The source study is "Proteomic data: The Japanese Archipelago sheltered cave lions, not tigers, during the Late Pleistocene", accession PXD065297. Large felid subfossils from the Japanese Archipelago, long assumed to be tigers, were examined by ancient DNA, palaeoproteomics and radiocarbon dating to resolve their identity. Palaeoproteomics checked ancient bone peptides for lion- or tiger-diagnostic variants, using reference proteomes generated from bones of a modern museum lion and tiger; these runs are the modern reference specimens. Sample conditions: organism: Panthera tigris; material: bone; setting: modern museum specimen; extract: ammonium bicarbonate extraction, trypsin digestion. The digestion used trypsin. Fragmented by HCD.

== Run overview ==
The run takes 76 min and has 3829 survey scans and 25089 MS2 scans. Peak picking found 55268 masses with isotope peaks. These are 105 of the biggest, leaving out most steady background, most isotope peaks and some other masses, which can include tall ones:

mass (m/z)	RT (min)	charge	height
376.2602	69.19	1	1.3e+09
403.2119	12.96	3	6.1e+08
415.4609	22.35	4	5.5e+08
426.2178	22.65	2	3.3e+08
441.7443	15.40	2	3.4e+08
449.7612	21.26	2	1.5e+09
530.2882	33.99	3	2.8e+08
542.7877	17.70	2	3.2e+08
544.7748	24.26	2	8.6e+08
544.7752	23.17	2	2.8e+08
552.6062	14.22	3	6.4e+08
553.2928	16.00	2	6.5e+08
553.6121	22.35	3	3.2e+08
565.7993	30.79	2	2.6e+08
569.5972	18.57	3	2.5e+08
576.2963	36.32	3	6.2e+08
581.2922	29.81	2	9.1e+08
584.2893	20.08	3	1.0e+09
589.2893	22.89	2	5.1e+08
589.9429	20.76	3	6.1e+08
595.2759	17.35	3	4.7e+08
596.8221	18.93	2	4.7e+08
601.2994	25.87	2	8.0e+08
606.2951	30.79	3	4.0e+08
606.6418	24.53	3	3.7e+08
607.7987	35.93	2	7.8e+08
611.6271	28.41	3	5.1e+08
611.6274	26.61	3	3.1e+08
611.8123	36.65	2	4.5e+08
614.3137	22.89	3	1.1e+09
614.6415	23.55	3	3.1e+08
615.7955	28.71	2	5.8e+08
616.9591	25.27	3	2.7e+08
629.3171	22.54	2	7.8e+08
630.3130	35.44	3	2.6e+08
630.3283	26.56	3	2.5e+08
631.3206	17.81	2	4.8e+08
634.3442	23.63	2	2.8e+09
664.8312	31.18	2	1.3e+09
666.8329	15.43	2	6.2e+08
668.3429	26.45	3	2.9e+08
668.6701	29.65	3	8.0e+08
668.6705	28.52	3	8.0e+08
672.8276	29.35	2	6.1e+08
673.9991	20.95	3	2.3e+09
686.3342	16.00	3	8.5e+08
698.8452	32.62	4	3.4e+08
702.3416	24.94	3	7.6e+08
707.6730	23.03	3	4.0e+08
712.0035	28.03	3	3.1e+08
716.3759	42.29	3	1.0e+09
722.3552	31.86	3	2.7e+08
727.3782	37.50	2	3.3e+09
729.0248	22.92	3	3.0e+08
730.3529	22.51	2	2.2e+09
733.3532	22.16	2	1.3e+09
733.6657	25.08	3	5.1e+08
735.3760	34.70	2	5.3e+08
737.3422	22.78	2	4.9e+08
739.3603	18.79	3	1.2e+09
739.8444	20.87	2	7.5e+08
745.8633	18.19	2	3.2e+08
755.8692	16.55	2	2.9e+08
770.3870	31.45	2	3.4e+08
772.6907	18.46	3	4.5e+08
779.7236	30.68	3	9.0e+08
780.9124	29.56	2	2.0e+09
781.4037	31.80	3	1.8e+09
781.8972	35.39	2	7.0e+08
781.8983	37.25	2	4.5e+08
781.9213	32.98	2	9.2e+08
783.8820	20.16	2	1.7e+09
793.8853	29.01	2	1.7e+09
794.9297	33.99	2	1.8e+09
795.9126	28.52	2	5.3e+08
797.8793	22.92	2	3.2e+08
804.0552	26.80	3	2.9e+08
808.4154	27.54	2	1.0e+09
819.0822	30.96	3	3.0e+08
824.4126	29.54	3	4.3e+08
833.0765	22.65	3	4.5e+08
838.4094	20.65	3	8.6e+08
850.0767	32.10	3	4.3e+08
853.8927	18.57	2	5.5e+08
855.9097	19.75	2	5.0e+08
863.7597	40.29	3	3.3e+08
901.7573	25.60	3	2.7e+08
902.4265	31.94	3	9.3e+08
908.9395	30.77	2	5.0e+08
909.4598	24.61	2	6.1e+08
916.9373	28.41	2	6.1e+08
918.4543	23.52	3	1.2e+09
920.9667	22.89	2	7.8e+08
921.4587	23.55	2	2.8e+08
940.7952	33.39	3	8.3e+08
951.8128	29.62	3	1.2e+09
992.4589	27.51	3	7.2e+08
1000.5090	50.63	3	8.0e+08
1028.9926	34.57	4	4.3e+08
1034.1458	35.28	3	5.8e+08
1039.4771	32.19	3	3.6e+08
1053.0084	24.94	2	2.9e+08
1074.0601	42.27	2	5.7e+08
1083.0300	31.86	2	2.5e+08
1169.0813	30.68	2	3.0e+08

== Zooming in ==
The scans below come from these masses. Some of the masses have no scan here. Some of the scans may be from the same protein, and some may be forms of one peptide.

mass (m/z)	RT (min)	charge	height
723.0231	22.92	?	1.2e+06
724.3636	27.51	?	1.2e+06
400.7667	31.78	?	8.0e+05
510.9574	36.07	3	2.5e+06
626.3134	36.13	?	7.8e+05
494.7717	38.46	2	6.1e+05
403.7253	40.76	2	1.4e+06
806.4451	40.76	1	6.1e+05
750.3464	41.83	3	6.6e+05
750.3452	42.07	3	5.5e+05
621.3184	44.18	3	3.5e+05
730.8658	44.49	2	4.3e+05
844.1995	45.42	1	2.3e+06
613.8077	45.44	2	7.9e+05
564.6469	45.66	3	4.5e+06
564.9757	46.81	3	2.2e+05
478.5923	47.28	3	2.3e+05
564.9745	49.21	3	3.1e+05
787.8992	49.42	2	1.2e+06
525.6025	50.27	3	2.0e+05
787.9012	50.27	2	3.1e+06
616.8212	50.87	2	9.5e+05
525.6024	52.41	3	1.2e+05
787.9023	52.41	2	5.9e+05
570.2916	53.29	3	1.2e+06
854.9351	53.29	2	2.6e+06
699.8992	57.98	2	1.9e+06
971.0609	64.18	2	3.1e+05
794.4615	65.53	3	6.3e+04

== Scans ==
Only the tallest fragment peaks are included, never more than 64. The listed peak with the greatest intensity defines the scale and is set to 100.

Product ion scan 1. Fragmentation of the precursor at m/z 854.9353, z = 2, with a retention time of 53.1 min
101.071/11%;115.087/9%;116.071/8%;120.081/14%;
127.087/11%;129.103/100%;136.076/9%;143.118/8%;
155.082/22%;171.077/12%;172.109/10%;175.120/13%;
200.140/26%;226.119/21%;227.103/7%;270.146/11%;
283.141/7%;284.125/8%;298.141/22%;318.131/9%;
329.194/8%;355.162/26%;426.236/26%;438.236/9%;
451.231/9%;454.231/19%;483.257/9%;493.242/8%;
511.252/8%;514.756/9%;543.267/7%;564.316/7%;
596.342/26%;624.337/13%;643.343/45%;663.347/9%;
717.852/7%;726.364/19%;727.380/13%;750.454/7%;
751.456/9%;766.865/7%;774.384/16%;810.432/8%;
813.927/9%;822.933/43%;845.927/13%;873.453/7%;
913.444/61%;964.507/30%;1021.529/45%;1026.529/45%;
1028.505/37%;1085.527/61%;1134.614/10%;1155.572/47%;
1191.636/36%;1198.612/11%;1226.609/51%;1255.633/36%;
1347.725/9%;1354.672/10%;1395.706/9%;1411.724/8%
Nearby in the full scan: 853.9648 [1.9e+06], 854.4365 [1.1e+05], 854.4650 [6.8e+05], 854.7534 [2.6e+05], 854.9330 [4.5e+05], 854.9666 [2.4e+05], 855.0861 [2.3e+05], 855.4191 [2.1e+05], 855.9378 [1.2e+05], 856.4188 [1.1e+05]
Assignments:
175.120  y1+ +R
451.231  y3+ +FE
564.316  y4+ +L
727.380  y5+ +Y
913.444  y7+ +GE
1026.529  y8+ +L
1155.572  y9+ +E
1226.609  y10+ +A
1354.672  y11+ +Q
726.364  y12++ +P
483.257  b5+
717.852  y12-NH3++
845.927  precursor-H2O++
283.141  GPQ internal
101.071  Q immonium
120.081  F immonium
136.076  Y immonium
Call: LSGPQAELGEYLFER
Assignment confidence: high, 99%
Protein: Ferritin (FTL, A0A8C8X6P2, Panthera leo)

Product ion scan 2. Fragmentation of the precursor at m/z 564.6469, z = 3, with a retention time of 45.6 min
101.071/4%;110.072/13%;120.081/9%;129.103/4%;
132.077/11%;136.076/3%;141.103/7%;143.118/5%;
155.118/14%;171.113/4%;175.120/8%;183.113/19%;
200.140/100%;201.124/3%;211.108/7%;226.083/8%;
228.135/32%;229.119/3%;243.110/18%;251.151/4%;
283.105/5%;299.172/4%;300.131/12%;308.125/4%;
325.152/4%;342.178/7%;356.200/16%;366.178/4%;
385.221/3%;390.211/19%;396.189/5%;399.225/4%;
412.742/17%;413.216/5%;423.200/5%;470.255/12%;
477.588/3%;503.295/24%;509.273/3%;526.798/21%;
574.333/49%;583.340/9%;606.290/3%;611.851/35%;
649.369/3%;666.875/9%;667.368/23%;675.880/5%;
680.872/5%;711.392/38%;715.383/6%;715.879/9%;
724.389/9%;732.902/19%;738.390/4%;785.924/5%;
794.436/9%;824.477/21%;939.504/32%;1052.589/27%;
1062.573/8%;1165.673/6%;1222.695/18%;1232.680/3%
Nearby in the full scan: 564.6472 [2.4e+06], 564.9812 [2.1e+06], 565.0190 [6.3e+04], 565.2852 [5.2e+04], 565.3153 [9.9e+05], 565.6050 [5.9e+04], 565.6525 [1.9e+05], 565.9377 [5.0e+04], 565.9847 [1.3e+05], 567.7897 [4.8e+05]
Assignments:
175.120  y1+ +R
390.211  y4+ +GSA
503.295  y5+ +L
574.333  y6+ +A
711.392  y7+ +H
356.200  y7++
824.477  y8+ +L
412.742  y8++
939.504  y9+ +D
470.255  y9++
1052.589  y10+ +L
526.798  y10++
1165.673  y11+ +L
583.340  y11++
1222.695  y12+ +G
611.851  y12++
675.880  y13++ +Q
732.902  y14++ +N
228.135  b2+ +NL
342.178  b3+ +N
666.875  y13-H2O++
667.368  y13-NH3++
724.389  y14-NH3++
211.108  b2-NH3+
325.152  b3-NH3+
715.383  b14-NH3++
200.140  a2+
143.118  GL-CO internal
171.113  GL internal
201.124  LD-CO internal
229.119  LD internal
243.110  NQ internal
251.151  LH internal
299.172  QGL internal
300.131  NQG internal
366.178  DLH internal
399.225  GLLD internal
413.216  LNQG internal
101.071  Q immonium
110.072  H immonium
715.879  b14-NH3++ isotope
Call: NLNQGLLDLHALGSAR
Assignment confidence: high, 99%
Protein: Ferritin (FTL, A0A8C8X6P2, Panthera leo)

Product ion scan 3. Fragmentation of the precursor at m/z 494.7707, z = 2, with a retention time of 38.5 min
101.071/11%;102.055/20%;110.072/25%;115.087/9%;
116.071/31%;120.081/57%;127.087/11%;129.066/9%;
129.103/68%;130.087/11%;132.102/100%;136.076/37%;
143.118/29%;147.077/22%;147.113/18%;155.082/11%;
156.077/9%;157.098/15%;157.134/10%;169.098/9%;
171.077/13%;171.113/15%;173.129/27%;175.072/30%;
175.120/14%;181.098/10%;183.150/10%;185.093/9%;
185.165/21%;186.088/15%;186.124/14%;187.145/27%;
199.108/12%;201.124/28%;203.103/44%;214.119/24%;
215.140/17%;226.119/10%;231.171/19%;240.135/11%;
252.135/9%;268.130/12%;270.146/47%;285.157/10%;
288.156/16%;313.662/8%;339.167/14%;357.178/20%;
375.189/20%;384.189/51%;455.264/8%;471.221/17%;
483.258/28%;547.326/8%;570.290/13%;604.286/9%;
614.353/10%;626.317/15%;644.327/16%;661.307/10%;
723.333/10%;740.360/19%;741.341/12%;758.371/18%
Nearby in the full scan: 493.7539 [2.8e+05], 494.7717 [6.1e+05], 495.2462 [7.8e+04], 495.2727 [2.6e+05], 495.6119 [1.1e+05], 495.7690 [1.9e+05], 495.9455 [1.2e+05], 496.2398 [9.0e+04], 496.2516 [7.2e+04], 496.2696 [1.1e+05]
Assignments:
132.102  y1+ +L
231.171  y2+ +V
614.353  y6+
175.072  b2+ +SS
288.156  b3+ +L
375.189  b4+ +S
644.327  b7+ +PTA
758.371  b8+ +N
270.146  b3-H2O+
357.178  b4-H2O+
626.317  b7-H2O+
740.360  b8-H2O+
741.341  b8-NH3+
147.077  a2+
285.157  ANV internal
384.189  PTAN internal
483.258  PTANV internal
Call: SSLSPTANVL
Assignment confidence: high, 99%
Protein: Serpin family F member 1 (SERPINF1, A0A8C8XBP0, Panthera leo)

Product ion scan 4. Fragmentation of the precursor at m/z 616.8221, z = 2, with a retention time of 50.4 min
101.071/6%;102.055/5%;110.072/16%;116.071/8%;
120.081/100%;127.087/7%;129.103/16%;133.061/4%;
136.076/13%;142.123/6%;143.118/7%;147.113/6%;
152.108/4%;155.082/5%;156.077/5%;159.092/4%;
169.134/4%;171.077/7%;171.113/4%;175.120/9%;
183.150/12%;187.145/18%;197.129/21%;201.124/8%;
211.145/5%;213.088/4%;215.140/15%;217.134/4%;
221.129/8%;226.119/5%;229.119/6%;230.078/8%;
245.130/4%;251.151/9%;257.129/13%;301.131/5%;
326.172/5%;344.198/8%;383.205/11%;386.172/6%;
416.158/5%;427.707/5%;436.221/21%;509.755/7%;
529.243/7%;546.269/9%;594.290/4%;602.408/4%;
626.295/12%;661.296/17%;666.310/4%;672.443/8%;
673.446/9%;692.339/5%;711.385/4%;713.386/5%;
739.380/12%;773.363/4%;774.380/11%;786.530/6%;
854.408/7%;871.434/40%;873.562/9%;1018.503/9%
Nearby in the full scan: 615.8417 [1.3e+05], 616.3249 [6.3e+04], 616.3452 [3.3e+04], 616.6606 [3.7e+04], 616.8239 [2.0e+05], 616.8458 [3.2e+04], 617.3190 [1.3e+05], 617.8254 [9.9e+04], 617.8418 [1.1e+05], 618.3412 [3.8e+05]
Assignments:
133.061  y1+ +N
383.205  y3+ +HL
546.269  y4+ +Y
661.296  y5+ +D
774.380  y6+ +L
871.434  y7+ +P
436.221  y7++
1018.503  y8+ +F
509.755  y8++
215.140  b2+ +LT
229.119  y2-NH3+
529.243  y4-NH3+
854.408  y7-NH3+
427.707  y7-NH3++
197.129  b2-H2O+
344.198  b3-H2O+
187.145  a2+
183.150  PL-CO internal
211.145  PL internal
217.134  FP-CO internal
245.130  FP internal
251.151  HL internal
301.131  YH internal
326.172  PLD internal
416.158  DYH internal
626.295  PLDYH internal
739.380  PLDYHL internal
110.072  H immonium
120.081  F immonium
136.076  Y immonium
Call: LTFPLDYHLN
Assignment confidence: high, 99%
Protein: Serpin family F member 1 (SERPINF1, A0A8C8XBP0, Panthera leo)

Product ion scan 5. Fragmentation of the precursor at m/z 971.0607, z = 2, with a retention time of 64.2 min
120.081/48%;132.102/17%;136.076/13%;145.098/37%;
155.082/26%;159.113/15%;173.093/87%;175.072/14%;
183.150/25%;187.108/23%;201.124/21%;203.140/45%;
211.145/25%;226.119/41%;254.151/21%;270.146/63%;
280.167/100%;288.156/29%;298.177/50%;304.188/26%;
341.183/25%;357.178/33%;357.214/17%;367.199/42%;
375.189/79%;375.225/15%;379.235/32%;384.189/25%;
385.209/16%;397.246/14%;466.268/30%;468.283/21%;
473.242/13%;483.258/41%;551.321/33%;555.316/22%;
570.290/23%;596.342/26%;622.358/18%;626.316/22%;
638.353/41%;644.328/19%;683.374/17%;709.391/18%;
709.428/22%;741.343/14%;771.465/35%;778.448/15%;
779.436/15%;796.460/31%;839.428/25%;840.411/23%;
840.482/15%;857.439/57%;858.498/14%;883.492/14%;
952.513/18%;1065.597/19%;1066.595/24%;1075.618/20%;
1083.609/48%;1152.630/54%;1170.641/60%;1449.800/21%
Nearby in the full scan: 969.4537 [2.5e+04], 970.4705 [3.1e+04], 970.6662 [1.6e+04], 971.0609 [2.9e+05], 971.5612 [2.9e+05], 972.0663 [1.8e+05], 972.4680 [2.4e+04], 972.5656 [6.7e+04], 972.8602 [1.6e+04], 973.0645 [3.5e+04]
Relative to scan 3, the neutral mass is about 952.58 Da heavier. The peaks in common include scan 3's b2+, b3+, b4+, b7+ and y1+.
Assignments:
132.102  y1+ +L
203.140  y2+ +A
304.188  y3+ +T
375.225  y4+ +A
771.465  y8+
858.498  y9+ +S
175.072  b2+ +SS
288.156  b3+ +L
375.189  b4+ +S
644.328  b7+ +PTA
857.439  b9+ +NV
1083.609  b11+ +LL
1170.641  b12+ +S
357.214  y4-H2O+
840.482  y9-H2O+
270.146  b3-H2O+
357.178  b4-H2O+
626.316  b7-H2O+
741.343  b8-NH3+
839.428  b9-H2O+
840.411  b9-NH3+
952.513  b10-H2O+
1065.597  b11-H2O+
1152.630  b12-H2O+
1449.800  b15-H2O+
145.098  TA-CO internal
155.082  TA-H2O internal
159.113  SV-CO internal
173.093  TA internal
183.150  PL-CO internal
187.108  SV internal
201.124  SL internal
211.145  PL internal
280.167  LSP-H2O internal
298.177  LSP internal
384.189  PTAN internal
385.209  SLSP internal
397.246  PLSV internal
468.283  PLSVA internal
483.258  PTANV internal
596.342  PTANVL internal
1066.595  b11-H2O+ isotope
Call: SSLSPTANVLLSPLSVATAL
Assignment confidence: fairly high, 90%
Protein: Serpin family F member 1 (SERPINF1, A0A8C8XBP0, Panthera leo)

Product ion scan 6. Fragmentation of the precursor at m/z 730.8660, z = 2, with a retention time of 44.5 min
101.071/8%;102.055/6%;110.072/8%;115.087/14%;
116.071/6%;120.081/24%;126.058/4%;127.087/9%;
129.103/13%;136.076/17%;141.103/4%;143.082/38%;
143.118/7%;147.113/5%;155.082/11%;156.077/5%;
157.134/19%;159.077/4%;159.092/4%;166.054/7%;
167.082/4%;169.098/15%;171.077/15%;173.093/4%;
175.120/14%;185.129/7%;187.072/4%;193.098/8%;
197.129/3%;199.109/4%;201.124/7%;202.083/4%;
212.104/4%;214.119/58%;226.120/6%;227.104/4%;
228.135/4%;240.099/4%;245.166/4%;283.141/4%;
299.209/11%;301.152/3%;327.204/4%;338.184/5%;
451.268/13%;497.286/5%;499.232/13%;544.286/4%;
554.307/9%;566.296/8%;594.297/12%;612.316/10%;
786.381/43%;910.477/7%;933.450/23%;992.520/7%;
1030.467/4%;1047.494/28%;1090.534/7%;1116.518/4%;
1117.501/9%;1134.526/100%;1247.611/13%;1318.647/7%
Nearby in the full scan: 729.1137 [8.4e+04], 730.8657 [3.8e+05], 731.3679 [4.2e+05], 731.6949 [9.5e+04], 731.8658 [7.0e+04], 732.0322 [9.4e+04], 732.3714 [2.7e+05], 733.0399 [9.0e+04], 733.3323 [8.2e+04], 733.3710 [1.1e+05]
Assignments:
175.120  y1+ +R
338.184  y2+ +Y
451.268  y3+ +L
566.296  y4+ +D
786.381  y6+ +GY
933.450  y7+ +F
1047.494  y8+ +N
1134.526  y9+ +S
1247.611  y10+ +I
1318.647  y11+ +A
143.082  b2+ +AA
214.119  b3+ +A
327.204  b4+ +I
1030.467  y8-NH3+
1116.518  y9-H2O+
1117.501  y9-NH3+
115.087  a2+
299.209  a4+
157.134  AI-CO internal
185.129  AI internal
201.124  IS internal
202.083  SN internal
120.081  F immonium
136.076  Y immonium
Call: AAAISNFGYDLYR
Assignment confidence: high, 99%
Protein: Serpin family F member 1 (SERPINF1, A0A8C8XBP0, Panthera leo)

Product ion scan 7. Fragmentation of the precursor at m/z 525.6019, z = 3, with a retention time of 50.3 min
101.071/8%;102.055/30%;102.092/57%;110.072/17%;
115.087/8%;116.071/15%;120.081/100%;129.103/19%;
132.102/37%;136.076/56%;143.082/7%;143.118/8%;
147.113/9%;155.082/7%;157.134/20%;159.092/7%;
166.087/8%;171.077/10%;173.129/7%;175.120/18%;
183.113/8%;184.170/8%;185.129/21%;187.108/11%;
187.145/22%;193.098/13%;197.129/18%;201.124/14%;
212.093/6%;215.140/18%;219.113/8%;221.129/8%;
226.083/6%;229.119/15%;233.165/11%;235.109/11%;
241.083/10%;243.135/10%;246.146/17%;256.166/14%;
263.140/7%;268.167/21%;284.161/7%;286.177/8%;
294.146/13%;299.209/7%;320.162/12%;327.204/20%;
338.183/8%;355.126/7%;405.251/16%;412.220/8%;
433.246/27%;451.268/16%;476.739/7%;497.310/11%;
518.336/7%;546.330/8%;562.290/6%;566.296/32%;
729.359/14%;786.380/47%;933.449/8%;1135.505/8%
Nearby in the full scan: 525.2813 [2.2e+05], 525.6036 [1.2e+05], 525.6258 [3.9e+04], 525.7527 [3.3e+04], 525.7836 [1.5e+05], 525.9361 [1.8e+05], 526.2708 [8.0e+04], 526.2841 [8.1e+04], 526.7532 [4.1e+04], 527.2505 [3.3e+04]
Relative to scan 6, this peptide measures about 114.07 Da heavier. Shared peaks include scan 6's y1+, y2+, y3+, y4+, y6+ and y7+.
Assignments:
175.120  y1+ +R
338.183  y2+ +Y
451.268  y3+ +L
566.296  y4+ +D
729.359  y5+ +Y
786.380  y6+ +G
933.449  y7+ +F
1135.505  y9+ +SN(deam)
185.129  b2+ +LA
256.166  b3+ +A
327.204  b4+ +A
157.134  a2+
299.209  a4+
120.081  F immonium
136.076  Y immonium
Call: LAAAISN(deam)FGYDLYR
Assignment confidence: fairly high, 95%
Protein: Serpin family F member 1 (SERPINF1, A0A8C8XBP0, Panthera leo)

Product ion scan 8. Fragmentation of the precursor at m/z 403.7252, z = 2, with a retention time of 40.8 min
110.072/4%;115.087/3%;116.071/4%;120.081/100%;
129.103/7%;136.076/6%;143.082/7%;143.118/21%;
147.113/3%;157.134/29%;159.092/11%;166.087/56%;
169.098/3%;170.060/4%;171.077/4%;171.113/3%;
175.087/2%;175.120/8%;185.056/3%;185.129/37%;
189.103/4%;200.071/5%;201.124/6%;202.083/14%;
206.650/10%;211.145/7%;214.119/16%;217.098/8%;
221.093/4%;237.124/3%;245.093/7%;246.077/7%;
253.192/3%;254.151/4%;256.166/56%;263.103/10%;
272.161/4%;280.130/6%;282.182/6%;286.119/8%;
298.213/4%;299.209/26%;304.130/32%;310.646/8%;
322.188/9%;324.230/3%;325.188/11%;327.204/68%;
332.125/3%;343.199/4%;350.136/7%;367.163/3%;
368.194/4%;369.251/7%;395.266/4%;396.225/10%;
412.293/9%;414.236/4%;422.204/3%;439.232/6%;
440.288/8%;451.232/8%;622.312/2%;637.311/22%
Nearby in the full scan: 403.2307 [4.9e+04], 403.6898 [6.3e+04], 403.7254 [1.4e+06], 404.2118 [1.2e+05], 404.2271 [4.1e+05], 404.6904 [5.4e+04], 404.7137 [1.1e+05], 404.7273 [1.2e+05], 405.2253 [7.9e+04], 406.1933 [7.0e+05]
Against scan 7, the neutral mass is about 768.35 Da lighter. Shared peaks include that scan's b2+, b3+ and b4+. Moved by the same mass: scan 7's y9+ to 367.163 (y3+ here).
Assignments:
166.087  y1+ +F
280.130  y2+ +N
367.163  y3+ +S
185.129  b2+ +LA
256.166  b3+ +A
327.204  b4+ +A
440.288  b5+ +I
263.103  y2-NH3+
350.136  y3-NH3+
157.134  a2+
299.209  a4+
412.293  a5+
115.087  AA-CO internal
143.082  AA internal
201.124  IS internal
202.083  SN internal
214.119  AAA internal
254.151  AIS-H2O internal
272.161  AIS internal
343.199  AAIS internal
120.081  F immonium
Call: LAAAISNF
Assignment confidence: high, 99%
Protein: Serpin family F member 1 (SERPINF1, A0A8C8XBP0, Panthera leo)

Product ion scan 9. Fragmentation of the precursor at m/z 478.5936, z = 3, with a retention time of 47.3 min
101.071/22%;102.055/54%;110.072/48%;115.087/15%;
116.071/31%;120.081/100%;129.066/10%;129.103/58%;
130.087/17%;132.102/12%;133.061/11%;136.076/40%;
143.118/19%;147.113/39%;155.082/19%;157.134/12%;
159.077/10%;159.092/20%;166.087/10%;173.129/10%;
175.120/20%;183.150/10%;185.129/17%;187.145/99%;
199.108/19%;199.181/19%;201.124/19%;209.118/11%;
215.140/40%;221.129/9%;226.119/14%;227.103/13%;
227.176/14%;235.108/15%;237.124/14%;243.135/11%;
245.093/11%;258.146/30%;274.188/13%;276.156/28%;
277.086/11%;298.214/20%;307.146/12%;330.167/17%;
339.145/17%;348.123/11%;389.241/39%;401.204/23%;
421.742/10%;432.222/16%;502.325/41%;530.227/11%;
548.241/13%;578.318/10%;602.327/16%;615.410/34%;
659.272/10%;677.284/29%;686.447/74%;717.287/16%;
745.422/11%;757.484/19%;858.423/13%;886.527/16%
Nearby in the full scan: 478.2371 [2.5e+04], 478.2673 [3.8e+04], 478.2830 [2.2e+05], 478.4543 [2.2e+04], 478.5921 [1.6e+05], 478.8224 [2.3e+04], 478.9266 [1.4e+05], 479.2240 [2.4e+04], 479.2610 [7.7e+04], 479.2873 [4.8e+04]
Assignments:
147.113  y1+ +K
276.156  y2+ +E
389.241  y3+ +L
502.325  y4+ +L
615.410  y5+ +L
686.447  y6+ +A
757.484  y7+ +A
886.527  y8+ +E
215.140  b2+ +TL
330.167  b3+ +D
401.204  b4+ +A
548.241  b5+ +M(ox)
677.284  b6+ +E
129.103  y1-H2O+
130.087  y1-NH3+
258.146  y2-H2O+
530.227  b5-H2O+
659.272  b6-H2O+
187.145  a2+
298.214  ALL internal
348.123  AM(ox)E internal
102.055  E immonium
Call: TLDAM(ox)EAALLLEK
Assignment confidence: high, 99%
Protein: Ferritin (FTL, A0A8C8X6P2, Panthera leo)

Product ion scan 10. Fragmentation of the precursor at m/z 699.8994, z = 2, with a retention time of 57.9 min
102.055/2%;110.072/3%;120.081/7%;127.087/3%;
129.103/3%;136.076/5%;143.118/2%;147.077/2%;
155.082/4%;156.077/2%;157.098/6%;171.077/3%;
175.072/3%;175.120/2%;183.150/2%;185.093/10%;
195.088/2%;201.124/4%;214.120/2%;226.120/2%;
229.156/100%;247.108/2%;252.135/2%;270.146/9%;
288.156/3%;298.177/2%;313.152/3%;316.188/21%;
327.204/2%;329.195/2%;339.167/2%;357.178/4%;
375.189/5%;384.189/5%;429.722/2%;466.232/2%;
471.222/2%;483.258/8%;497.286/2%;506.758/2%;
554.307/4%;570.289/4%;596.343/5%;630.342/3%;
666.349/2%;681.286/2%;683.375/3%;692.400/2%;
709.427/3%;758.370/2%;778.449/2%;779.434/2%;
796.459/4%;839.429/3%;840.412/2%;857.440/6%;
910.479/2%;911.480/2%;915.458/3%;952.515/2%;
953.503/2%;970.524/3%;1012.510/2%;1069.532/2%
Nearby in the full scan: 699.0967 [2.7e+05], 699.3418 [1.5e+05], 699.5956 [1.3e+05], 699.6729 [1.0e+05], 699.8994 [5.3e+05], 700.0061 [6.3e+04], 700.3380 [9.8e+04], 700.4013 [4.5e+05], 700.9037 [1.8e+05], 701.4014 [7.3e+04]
Compared with scan 3, this peptide measures about 410.26 Da heavier. Shared peaks include that scan's b2+, b3+, b4+ and b8+.
Assignments:
229.156  y2+ +PL
316.188  y3+ +S
175.072  b2+ +SS
288.156  b3+ +L
375.189  b4+ +S
758.370  b8+
857.440  b9+ +V
970.524  b10+ +L
298.177  y3-H2O+
270.146  b3-H2O+
357.178  b4-H2O+
839.429  b9-H2O+
840.412  b9-NH3+
952.515  b10-H2O+
953.503  b10-NH3+
147.077  a2+
157.098  SP-CO internal
185.093  SP internal
201.124  SL internal
214.120  NV internal
327.204  NVL internal
384.189  PTAN internal
483.258  PTANV internal
596.343  PTANVL internal
Call: SSLSPTANVLLSPL
Assignment confidence: high, 99%
Protein: Serpin family F member 1 (SERPINF1, A0A8C8XBP0, Panthera leo)

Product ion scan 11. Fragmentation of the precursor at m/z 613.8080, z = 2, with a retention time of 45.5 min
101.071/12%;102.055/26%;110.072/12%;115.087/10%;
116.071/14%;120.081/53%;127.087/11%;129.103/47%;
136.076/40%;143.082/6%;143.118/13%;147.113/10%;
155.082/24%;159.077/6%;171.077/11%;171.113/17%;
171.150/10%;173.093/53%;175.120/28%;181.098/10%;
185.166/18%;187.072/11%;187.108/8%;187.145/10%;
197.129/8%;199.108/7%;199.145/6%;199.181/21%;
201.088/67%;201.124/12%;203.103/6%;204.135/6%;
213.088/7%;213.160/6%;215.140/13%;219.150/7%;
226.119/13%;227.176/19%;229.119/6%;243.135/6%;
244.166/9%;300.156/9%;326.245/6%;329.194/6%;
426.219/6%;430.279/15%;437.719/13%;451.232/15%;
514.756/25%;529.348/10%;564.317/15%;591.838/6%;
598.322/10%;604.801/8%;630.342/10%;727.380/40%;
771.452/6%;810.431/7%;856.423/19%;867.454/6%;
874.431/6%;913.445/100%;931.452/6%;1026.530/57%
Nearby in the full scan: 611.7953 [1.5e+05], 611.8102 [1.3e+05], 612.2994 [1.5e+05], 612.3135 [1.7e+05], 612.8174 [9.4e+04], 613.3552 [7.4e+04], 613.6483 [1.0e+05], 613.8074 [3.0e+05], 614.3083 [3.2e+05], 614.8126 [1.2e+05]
Relative to scan 1, this peptide measures about 482.25 Da lighter. Shared peaks include scan 1's y1+, y3+, y4+, y5+, y7+ and y8+.
Assignments:
175.120  y1+ +R
451.232  y3+ +FE
564.317  y4+ +L
727.380  y5+ +Y
856.423  y6+ +E
913.445  y7+ +G
1026.530  y8+ +L
201.088  b2+ +AE
173.093  a2+
604.801  precursor-H2O++
143.118  LG-CO internal
159.077  GE-CO internal
171.113  LG internal
187.072  GE internal
215.140  EL-CO internal
243.135  EL internal
300.156  ELG internal
102.055  E immonium
120.081  F immonium
136.076  Y immonium
Call: AELGEYLFER
Assignment confidence: high, 99%
Protein: Ferritin (FTL, A0A8C8X6P2, Panthera leo)

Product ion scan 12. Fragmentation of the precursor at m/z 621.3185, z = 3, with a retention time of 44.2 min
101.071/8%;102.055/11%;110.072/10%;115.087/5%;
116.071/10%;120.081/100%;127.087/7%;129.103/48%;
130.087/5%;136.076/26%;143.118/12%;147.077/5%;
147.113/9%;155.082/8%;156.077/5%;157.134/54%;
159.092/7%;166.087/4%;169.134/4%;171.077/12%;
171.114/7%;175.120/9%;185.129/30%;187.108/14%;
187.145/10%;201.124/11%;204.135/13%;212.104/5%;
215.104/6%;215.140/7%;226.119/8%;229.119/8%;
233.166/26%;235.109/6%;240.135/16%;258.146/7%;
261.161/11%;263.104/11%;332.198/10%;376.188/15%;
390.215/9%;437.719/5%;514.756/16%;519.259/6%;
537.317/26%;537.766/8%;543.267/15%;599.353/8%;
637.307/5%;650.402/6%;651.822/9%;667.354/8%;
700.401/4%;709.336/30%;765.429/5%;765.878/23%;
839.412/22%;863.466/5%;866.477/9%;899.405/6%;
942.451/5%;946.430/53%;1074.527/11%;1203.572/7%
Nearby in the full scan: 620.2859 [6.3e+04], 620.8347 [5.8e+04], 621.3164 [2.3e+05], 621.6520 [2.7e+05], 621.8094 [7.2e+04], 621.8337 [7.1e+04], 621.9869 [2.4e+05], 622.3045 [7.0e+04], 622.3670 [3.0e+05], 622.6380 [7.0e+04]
Assignments:
147.113  y1+ +K
204.135  y2+ +G
390.215  y3+ +W
519.259  y4+ +E
946.430  y8+
1074.527  y9+ +K
537.766  y9++
1203.572  y10+ +Q(deam)
651.822  y11++ +V
709.336  y12++ +D
765.878  y13++ +L
839.412  y14++ +F
185.129  b2+ +AL
332.198  b3+ +F
129.103  y1-H2O+
130.087  y1-NH3+
187.108  y2-NH3+
157.134  a2+
201.124  LD-CO internal
215.104  DV internal
229.119  LD internal
233.166  LF-CO internal
258.146  Q(deam)K internal
261.161  LF internal
376.188  FLD internal
101.071  Q immonium
102.055  E immonium
120.081  F immonium
159.092  W immonium
Call: ALFLDVQ(deam)KPSQDEWGK
Assignment confidence: high, 99%
Protein: Ferritin (FTL, A0A8C8X6P2, Panthera leo)

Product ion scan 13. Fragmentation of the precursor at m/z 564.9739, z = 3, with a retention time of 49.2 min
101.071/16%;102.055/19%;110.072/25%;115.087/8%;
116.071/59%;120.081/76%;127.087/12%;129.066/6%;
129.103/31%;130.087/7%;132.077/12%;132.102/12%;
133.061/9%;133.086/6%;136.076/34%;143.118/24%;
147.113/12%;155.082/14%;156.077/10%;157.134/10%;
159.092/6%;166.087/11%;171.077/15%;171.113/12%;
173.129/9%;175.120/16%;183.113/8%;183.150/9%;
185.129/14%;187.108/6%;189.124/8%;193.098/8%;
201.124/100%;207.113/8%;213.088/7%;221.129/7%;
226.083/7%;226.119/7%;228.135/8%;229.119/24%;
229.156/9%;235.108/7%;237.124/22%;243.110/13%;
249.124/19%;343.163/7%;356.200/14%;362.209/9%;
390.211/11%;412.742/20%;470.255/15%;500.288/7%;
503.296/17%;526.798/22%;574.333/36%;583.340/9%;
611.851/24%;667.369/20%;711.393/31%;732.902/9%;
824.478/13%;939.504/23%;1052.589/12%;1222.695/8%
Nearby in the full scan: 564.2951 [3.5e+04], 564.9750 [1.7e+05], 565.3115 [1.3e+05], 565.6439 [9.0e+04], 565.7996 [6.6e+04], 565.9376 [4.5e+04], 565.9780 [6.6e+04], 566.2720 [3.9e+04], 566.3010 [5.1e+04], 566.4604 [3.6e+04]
Compared with scan 2, this peptide measures about 0.98 Da heavier. The peaks in common include scan 2's y9+, y9++, y10+, y10++, y11++, y12+, y12++ and y14++. Shifted by that mass: scan 2's b2+ to 229.119, b3+ to 343.163.
Assignments:
175.120  y1+ +R
390.211  y4+ +GSA
503.296  y5+ +L
574.333  y6+ +A
711.393  y7+ +H
356.200  y7++
824.478  y8+ +L
412.742  y8++
939.504  y9+ +D
470.255  y9++
1052.589  y10+ +L
526.798  y10++
583.340  y11++ +L
1222.695  y12+ +G
611.851  y12++
732.902  y14++ +NQ
229.119  b2+ +N(deam)L
343.163  b3+ +N
667.369  y13-NH3++
201.124  a2+
143.118  GL-CO internal
157.134  AL-CO internal
171.113  GL internal
185.129  AL internal
228.135  LN internal
243.110  NQ internal
101.071  Q immonium
110.072  H immonium
Call: N(deam)LNQGLLDLHALGSAR
Assignment confidence: fairly high, 95%
Protein: Ferritin (FTL, A0A8C8X6P2, Panthera leo)

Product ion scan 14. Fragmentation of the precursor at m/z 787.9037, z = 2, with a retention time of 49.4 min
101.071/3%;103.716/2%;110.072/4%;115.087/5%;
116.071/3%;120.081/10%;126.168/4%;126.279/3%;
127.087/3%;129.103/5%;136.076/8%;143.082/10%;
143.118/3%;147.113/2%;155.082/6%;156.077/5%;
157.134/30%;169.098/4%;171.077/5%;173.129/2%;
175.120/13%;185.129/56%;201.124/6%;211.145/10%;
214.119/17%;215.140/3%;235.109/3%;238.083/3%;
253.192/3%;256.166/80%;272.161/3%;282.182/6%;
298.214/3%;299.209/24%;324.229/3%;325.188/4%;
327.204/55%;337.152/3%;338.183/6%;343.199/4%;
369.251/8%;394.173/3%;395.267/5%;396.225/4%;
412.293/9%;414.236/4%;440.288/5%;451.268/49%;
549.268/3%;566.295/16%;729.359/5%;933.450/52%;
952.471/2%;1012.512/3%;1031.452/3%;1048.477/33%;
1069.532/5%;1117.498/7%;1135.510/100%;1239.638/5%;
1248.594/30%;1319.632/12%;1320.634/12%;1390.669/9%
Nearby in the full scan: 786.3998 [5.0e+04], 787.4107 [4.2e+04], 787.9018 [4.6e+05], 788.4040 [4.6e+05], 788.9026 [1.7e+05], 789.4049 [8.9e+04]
Same neutral mass as scan 7, at another charge. The peaks in common include scan 7's b4+, y1+, y2+, y3+, y4+, y5+, y7+ and y9+.
Assignments:
175.120  y1+ +R
338.183  y2+ +Y
451.268  y3+ +L
566.295  y4+ +D
729.359  y5+ +Y
933.450  y7+ +FG
1048.477  y8+ +N(deam)
1135.510  y9+ +S
1248.594  y10+ +I
1319.632  y11+ +A
1390.669  y12+ +A
185.129  b2+ +LA
256.166  b3+ +A
327.204  b4+ +A
440.288  b5+ +I
549.268  y4-NH3+
1031.452  y8-NH3+
1117.498  y9-H2O+
157.134  a2+
299.209  a4+
412.293  a5+
115.087  AA-CO internal
143.082  AA internal
173.129  IS-CO internal
201.124  IS internal
214.119  AAA internal
272.161  AIS internal
343.199  AAIS internal
120.081  F immonium
136.076  Y immonium
1320.634  y11+ isotope
Call: LAAAISN(deam)FGYDLYR
Assignment confidence: high, 99%
Protein: Serpin family F member 1 (SERPINF1, A0A8C8XBP0, Panthera leo)

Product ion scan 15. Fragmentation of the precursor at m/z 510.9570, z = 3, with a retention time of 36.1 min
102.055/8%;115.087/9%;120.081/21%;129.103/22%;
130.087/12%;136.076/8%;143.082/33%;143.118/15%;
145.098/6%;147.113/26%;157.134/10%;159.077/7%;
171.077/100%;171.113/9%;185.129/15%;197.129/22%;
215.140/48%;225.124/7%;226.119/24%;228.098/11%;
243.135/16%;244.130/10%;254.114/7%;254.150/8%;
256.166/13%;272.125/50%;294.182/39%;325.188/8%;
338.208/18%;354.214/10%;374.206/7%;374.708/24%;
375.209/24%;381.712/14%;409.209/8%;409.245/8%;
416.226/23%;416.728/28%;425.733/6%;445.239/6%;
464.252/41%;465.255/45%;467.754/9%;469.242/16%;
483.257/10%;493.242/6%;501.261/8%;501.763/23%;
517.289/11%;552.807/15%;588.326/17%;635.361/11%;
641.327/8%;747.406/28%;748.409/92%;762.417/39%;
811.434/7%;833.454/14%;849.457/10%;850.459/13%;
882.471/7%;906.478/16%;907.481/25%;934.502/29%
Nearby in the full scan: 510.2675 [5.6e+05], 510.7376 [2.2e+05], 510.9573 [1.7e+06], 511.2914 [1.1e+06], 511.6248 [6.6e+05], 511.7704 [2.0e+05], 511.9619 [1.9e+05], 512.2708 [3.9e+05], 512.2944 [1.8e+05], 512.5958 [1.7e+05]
Assignments:
147.113  y1+ +K
294.182  y2+ +F
409.209  y3+ +N(deam)
762.417  y6+ +PQK
381.712  y6++
833.454  y7+ +A
934.502  y8+ +T
467.754  y8++
517.289  y9++ +V
552.807  y10++ +A
588.326  y11++ +A
243.135  b2+ +EL
129.103  y1-H2O+
130.087  y1-NH3+
225.124  b2-H2O+
338.208  b3-H2O+
409.245  b4-H2O+
102.055  a1+
215.140  a2+
256.166  LAA internal
354.214  PQK internal
469.242  PQKN(deam) internal
120.081  F immonium
Call: ELLAAVTAPQKN(deam)FK
Assignment confidence: high, 98%
Protein: Serpin family F member 1 (SERPINF1, A0A8C8XBP0, Panthera leo)

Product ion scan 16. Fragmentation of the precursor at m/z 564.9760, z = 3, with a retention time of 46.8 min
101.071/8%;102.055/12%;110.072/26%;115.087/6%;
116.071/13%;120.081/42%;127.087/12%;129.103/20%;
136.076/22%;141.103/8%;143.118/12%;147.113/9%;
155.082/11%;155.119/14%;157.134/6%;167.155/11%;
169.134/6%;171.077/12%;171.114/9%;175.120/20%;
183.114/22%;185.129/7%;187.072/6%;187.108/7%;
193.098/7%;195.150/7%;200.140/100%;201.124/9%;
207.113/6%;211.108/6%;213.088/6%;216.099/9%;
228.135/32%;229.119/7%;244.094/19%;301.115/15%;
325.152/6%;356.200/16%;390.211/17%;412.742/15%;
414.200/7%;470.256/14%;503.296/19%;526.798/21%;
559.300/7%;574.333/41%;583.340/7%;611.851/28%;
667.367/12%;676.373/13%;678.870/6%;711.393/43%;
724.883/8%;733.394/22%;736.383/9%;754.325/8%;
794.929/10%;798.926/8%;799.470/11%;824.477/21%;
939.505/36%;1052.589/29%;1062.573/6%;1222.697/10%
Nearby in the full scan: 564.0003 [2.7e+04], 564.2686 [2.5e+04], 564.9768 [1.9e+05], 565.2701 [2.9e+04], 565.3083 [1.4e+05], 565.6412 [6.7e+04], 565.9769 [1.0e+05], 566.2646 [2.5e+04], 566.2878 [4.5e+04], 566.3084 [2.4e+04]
The same precursor as scan 13, but 2 min earlier. A modification may sit on another residue here, which would move the fragments between the two sites. Recurring here: that scan's y8++, y9+, y9++, y10+, y10++, y11++, y12+ and y12++.
Assignments:
175.120  y1+ +R
390.211  y4+ +GSA
503.296  y5+ +L
574.333  y6+ +A
711.393  y7+ +H
356.200  y7++
824.477  y8+ +L
412.742  y8++
939.505  y9+ +D
470.256  y9++
1052.589  y10+ +L
526.798  y10++
583.340  y11++ +L
1222.697  y12+ +G
611.851  y12++
676.373  y13++ +Q(deam)
733.394  y14++ +N
228.135  b2+ +NL
667.367  y13-H2O++
724.883  y14-NH3++
211.108  b2-NH3+
325.152  b3-NH3+
200.140  a2+
559.300  precursor-NH3+++
143.118  GL-CO internal
157.134  AL-CO internal
171.114  GL internal
185.129  AL internal
187.072  Q(deam)G internal
201.124  LD-CO internal
216.099  GSA internal
229.119  LD internal
244.094  NQ(deam) internal
301.115  NQ(deam)G internal
414.200  LNQ(deam)G internal
110.072  H immonium
Call: NLNQ(deam)GLLDLHALGSAR
Assignment confidence: fairly high, 95%
Protein: Ferritin (FTL, A0A8C8X6P2, Panthera leo)

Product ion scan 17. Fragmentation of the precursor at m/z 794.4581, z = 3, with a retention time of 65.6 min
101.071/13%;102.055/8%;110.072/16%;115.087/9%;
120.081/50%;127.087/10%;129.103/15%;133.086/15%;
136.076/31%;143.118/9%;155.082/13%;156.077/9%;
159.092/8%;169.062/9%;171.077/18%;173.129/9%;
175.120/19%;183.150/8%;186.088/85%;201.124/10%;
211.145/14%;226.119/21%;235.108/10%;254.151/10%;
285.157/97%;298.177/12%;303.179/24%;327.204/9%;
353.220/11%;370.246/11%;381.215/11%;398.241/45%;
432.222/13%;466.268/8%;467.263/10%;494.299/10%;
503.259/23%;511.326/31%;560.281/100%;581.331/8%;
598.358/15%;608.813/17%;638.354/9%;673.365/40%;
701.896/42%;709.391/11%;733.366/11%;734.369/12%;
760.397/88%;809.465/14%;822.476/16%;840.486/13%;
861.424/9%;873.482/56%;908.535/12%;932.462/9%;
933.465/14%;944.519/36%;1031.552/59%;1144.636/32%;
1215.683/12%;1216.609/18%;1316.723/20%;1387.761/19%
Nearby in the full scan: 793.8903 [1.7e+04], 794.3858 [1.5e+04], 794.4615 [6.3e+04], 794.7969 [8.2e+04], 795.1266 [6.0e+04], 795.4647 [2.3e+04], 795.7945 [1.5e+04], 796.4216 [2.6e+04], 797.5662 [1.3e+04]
Assignments:
175.120  y1+ +R
303.179  y2+ +Q
432.222  y3+ +E
503.259  y4+ +A
560.281  y5+ +G
673.365  y6+ +L
760.397  y7+ +S
873.482  y8+ +L
944.519  y9+ +A
1031.552  y10+ +S
1144.636  y11+ +L
1215.683  y12+ +A
1316.723  y13+ +T
1387.761  y14+ +A
186.088  b2+ +AN
285.157  b3+ +V
398.241  b4+ +L
511.326  b5+ +L
598.358  b6+ +S
169.062  b2-NH3+
381.215  b4-NH3+
494.299  b5-NH3+
581.331  b6-NH3+
370.246  a4+
173.129  LS-CO internal
183.150  PL-CO internal
201.124  LS internal
211.145  PL internal
298.177  LSP internal
327.204  NVL internal
101.071  Q immonium
102.055  E immonium
Call: ANVLLSPLSVATALSALSLGAEQR
Assignment confidence: high, 99%
Protein: Serpin family F member 1 (SERPINF1, A0A8C8XBP0, Panthera leo)

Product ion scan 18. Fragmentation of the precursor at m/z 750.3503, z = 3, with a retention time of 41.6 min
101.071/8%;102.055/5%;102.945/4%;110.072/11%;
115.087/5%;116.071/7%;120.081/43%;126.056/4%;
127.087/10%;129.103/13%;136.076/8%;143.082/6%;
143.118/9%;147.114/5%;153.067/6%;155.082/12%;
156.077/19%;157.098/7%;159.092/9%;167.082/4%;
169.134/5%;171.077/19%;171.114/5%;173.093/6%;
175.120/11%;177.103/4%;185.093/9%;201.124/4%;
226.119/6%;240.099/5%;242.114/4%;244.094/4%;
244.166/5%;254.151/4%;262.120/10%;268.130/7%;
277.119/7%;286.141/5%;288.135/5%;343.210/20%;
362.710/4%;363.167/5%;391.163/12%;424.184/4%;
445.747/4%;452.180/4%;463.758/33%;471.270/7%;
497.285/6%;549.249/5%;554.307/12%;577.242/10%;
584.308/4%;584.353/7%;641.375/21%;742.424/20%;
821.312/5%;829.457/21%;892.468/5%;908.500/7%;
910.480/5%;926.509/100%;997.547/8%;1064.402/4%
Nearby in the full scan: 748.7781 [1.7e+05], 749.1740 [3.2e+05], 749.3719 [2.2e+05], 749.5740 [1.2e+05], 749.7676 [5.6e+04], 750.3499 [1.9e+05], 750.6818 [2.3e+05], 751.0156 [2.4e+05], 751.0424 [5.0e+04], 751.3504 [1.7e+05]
Assignments:
175.120  y1+ +R
343.210  y3+ +PA
471.270  y4+ +Q
584.353  y5+ +L
641.375  y6+ +G
742.424  y7+ +T
829.457  y8+ +S
926.509  y9+ +P
463.758  y9++
997.547  y10+ +A
262.120  b3+ +GGF
391.163  b4+ +E
577.242  b5+ +W
821.312  b7+ +N(deam)E
1064.402  b10+ +DGA
362.710  y7-H2O++
908.500  y9-H2O+
584.308  y12-H2O++
363.167  a4+
549.249  a5+
143.118  GL-CO internal
155.082  TA-H2O internal
157.098  PS-CO internal
167.082  PS-H2O internal
171.114  GL internal
173.093  TA internal
185.093  PS internal
226.119  QP internal
244.094  DGA internal
268.130  PST-H2O internal
277.119  FE internal
286.141  PST internal
101.071  Q immonium
102.055  E immonium
120.081  F immonium
159.092  W immonium
Call: GGFEWN(deam)EDGASTAPSTGLQPAR
Assignment confidence: low, 55%
Alternative assignments: GGFEWNEDGASTAPSTGLQPAR isolated at M+1 (very low, 30%)
Deamidation and a 13C precursor both add about 1 Da.
Protein: Serpin family F member 1 (SERPINF1, A0A8C8XBP0, Panthera leo)

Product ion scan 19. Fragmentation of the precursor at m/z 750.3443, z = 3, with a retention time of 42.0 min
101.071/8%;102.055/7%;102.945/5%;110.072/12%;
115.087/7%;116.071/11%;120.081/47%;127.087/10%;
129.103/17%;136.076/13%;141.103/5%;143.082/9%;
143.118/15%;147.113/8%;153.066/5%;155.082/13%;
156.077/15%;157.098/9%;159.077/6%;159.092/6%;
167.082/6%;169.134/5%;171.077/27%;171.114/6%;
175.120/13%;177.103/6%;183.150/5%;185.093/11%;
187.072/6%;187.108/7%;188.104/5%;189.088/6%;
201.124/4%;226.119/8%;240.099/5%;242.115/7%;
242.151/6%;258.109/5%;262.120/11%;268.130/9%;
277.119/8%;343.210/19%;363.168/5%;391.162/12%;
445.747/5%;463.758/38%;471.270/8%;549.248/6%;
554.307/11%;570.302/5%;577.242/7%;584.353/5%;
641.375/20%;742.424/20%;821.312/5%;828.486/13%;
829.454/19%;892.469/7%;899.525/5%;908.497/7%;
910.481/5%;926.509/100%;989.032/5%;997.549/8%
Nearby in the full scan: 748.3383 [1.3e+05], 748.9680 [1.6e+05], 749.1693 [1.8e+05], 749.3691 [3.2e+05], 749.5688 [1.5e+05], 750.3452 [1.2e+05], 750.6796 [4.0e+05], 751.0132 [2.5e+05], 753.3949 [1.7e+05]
Assignments:
175.120  y1+ +R
343.210  y3+ +PA
471.270  y4+ +Q
584.353  y5+ +L
641.375  y6+ +G
742.424  y7+ +T
829.454  y8+ +S
926.509  y9+ +P
463.758  y9++
997.549  y10+ +A
262.120  b3+ +GGF
391.162  b4+ +E
577.242  b5+ +W
821.312  b7+ +N(deam)E
908.497  y9-H2O+
363.168  a4+
549.248  a5+
143.118  GL-CO internal
157.098  PS-CO internal
159.077  AS internal
167.082  PS-H2O internal
171.077  ST-H2O internal
171.114  GL internal
185.093  PS internal
189.088  ST internal
226.119  QP internal
242.151  LQ internal
277.119  FE internal
101.071  Q immonium
102.055  E immonium
120.081  F immonium
159.092  W immonium
Call: GGFEWN(deam)EDGASTAPSTGLQPAR
Assignment confidence: fairly high, 95%
Protein: Serpin family F member 1 (SERPINF1, A0A8C8XBP0, Panthera leo)

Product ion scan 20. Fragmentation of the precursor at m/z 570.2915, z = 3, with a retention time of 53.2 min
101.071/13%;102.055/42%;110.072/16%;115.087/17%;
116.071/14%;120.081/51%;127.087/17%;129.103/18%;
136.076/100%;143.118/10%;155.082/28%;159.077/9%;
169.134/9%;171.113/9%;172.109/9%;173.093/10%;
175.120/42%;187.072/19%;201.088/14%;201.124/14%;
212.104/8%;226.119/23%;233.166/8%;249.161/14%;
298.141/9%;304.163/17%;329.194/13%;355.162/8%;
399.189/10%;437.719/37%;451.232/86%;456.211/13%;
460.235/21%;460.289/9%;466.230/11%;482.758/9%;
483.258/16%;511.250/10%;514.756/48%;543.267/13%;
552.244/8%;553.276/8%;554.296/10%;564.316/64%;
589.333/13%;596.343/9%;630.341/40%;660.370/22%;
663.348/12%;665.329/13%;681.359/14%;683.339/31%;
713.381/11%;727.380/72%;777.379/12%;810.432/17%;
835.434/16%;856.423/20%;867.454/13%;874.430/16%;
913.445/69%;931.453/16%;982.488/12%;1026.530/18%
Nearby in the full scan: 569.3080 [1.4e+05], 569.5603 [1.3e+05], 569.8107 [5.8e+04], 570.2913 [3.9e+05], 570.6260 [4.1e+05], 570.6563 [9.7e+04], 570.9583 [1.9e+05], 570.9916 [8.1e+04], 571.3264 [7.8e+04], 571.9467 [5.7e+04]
Same neutral mass as scan 1, at another charge and at about the same time. Shared peaks include that scan's b5+, y1+, y3+, y4+, y5+, y7+ and y8+.
Assignments:
175.120  y1+ +R
304.163  y2+ +E
451.232  y3+ +F
226.119  y3++
564.316  y4+ +L
727.380  y5+ +Y
856.423  y6+ +E
913.445  y7+ +G
1026.530  y8+ +L
201.124  b2+ +LS
483.258  b5+ +GPQ
554.296  b6+ +A
683.339  b7+ +E
982.488  b10+ +LGE
466.230  b5-NH3+
665.329  b7-H2O+
835.434  b9-H2O+
127.087  GP-CO internal
143.118  LG-CO internal
155.082  GP internal
159.077  GE-CO internal
171.113  LG internal
173.093  AE-CO internal
187.072  GE internal
201.088  AE internal
101.071  Q immonium
102.055  E immonium
120.081  F immonium
136.076  Y immonium
Call: LSGPQAELGEYLFER
Assignment confidence: high, 99%
Protein: Ferritin (FTL, A0A8C8X6P2, Panthera leo)

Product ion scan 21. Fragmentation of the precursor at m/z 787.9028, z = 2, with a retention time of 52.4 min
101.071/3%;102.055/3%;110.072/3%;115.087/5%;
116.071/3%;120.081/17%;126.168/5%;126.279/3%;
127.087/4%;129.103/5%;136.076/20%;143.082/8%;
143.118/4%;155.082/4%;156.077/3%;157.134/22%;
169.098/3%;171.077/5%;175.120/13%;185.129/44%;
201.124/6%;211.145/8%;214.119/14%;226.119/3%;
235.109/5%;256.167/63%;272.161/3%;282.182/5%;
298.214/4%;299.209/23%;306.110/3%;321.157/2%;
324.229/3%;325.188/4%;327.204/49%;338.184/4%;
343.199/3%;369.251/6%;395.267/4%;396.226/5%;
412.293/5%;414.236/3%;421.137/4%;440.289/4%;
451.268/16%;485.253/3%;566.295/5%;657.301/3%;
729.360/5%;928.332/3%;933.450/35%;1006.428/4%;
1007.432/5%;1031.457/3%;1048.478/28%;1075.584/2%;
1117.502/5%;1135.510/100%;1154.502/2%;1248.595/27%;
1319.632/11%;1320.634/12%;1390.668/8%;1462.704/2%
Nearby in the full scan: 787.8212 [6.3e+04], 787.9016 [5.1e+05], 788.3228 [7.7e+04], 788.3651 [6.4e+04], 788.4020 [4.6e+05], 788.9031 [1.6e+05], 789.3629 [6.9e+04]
The same precursor as scan 14, but 3 min later. Recurring here: scan 14's y4+, y5+, y7+, y8+, y9+, y10+, y11+ and y12+.
Assignments:
175.120  y1+ +R
338.184  y2+ +Y
451.268  y3+ +L
566.295  y4+ +D
729.360  y5+ +Y
933.450  y7+ +FG
1048.478  y8+ +N(deam)
1135.510  y9+ +S
1248.595  y10+ +I
1319.632  y11+ +A
1390.668  y12+ +A
185.129  b2+ +LA
256.167  b3+ +A
327.204  b4+ +A
440.289  b5+ +I
321.157  y2-NH3+
1031.457  y8-NH3+
1117.502  y9-H2O+
157.134  a2+
299.209  a4+
412.293  a5+
115.087  AA-CO internal
143.082  AA internal
201.124  IS internal
214.119  AAA internal
272.161  AIS internal
343.199  AAIS internal
120.081  F immonium
136.076  Y immonium
1320.634  y11+ isotope
Call: LAAAISN(deam)FGYDLYR
Assignment confidence: high, 99%
Protein: Serpin family F member 1 (SERPINF1, A0A8C8XBP0, Panthera leo)

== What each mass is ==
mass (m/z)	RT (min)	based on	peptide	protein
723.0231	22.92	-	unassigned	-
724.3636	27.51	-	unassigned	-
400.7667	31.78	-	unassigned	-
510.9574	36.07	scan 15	ELLAAVTAPQKN(deam)FK	SERPINF1
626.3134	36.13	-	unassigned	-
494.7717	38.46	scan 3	SSLSPTANVL	SERPINF1
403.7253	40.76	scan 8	LAAAISNF	SERPINF1
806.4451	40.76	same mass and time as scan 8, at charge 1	LAAAISNF	SERPINF1
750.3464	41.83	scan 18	GGFEWN(deam)EDGASTAPSTGLQPAR (uncertain)	SERPINF1
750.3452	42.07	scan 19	GGFEWN(deam)EDGASTAPSTGLQPAR	SERPINF1
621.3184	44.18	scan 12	ALFLDVQ(deam)KPSQDEWGK	FTL
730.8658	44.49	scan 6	AAAISNFGYDLYR	SERPINF1
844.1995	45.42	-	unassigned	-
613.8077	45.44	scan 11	AELGEYLFER	FTL
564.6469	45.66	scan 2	NLNQGLLDLHALGSAR	FTL
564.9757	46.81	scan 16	NLNQ(deam)GLLDLHALGSAR	FTL
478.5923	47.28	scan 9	TLDAM(ox)EAALLLEK	FTL
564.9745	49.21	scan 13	N(deam)LNQGLLDLHALGSAR	FTL
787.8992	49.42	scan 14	LAAAISN(deam)FGYDLYR	SERPINF1
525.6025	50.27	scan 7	LAAAISN(deam)FGYDLYR	SERPINF1
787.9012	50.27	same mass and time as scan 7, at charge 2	LAAAISN(deam)FGYDLYR	SERPINF1
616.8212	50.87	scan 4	LTFPLDYHLN	SERPINF1
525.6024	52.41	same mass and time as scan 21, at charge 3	LAAAISN(deam)FGYDLYR	SERPINF1
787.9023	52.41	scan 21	LAAAISN(deam)FGYDLYR	SERPINF1
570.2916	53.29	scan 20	LSGPQAELGEYLFER	FTL
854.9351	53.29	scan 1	LSGPQAELGEYLFER	FTL
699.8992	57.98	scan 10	SSLSPTANVLLSPL	SERPINF1
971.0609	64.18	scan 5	SSLSPTANVLLSPLSVATAL	SERPINF1
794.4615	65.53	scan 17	ANVLLSPLSVATALSALSLGAEQR	SERPINF1

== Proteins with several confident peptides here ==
- Scans 1, 2, 9, 11, 12, 13, 16 and 20: 5 peptides of Ferritin (FTL, A0A8C8X6P2, Panthera leo). These scans cover residues 77-121 and 155-169 of its 175 residues.
- Scans 3, 4, 5, 6, 7, 8, 10, 14, 15, 17, 18, 19 and 21: 10 peptides of Serpin family F member 1 (SERPINF1, A0A8C8XBP0, Panthera leo). These scans cover residues 53-66, 69-98, 123-136 and 359-390 of its 417 residues.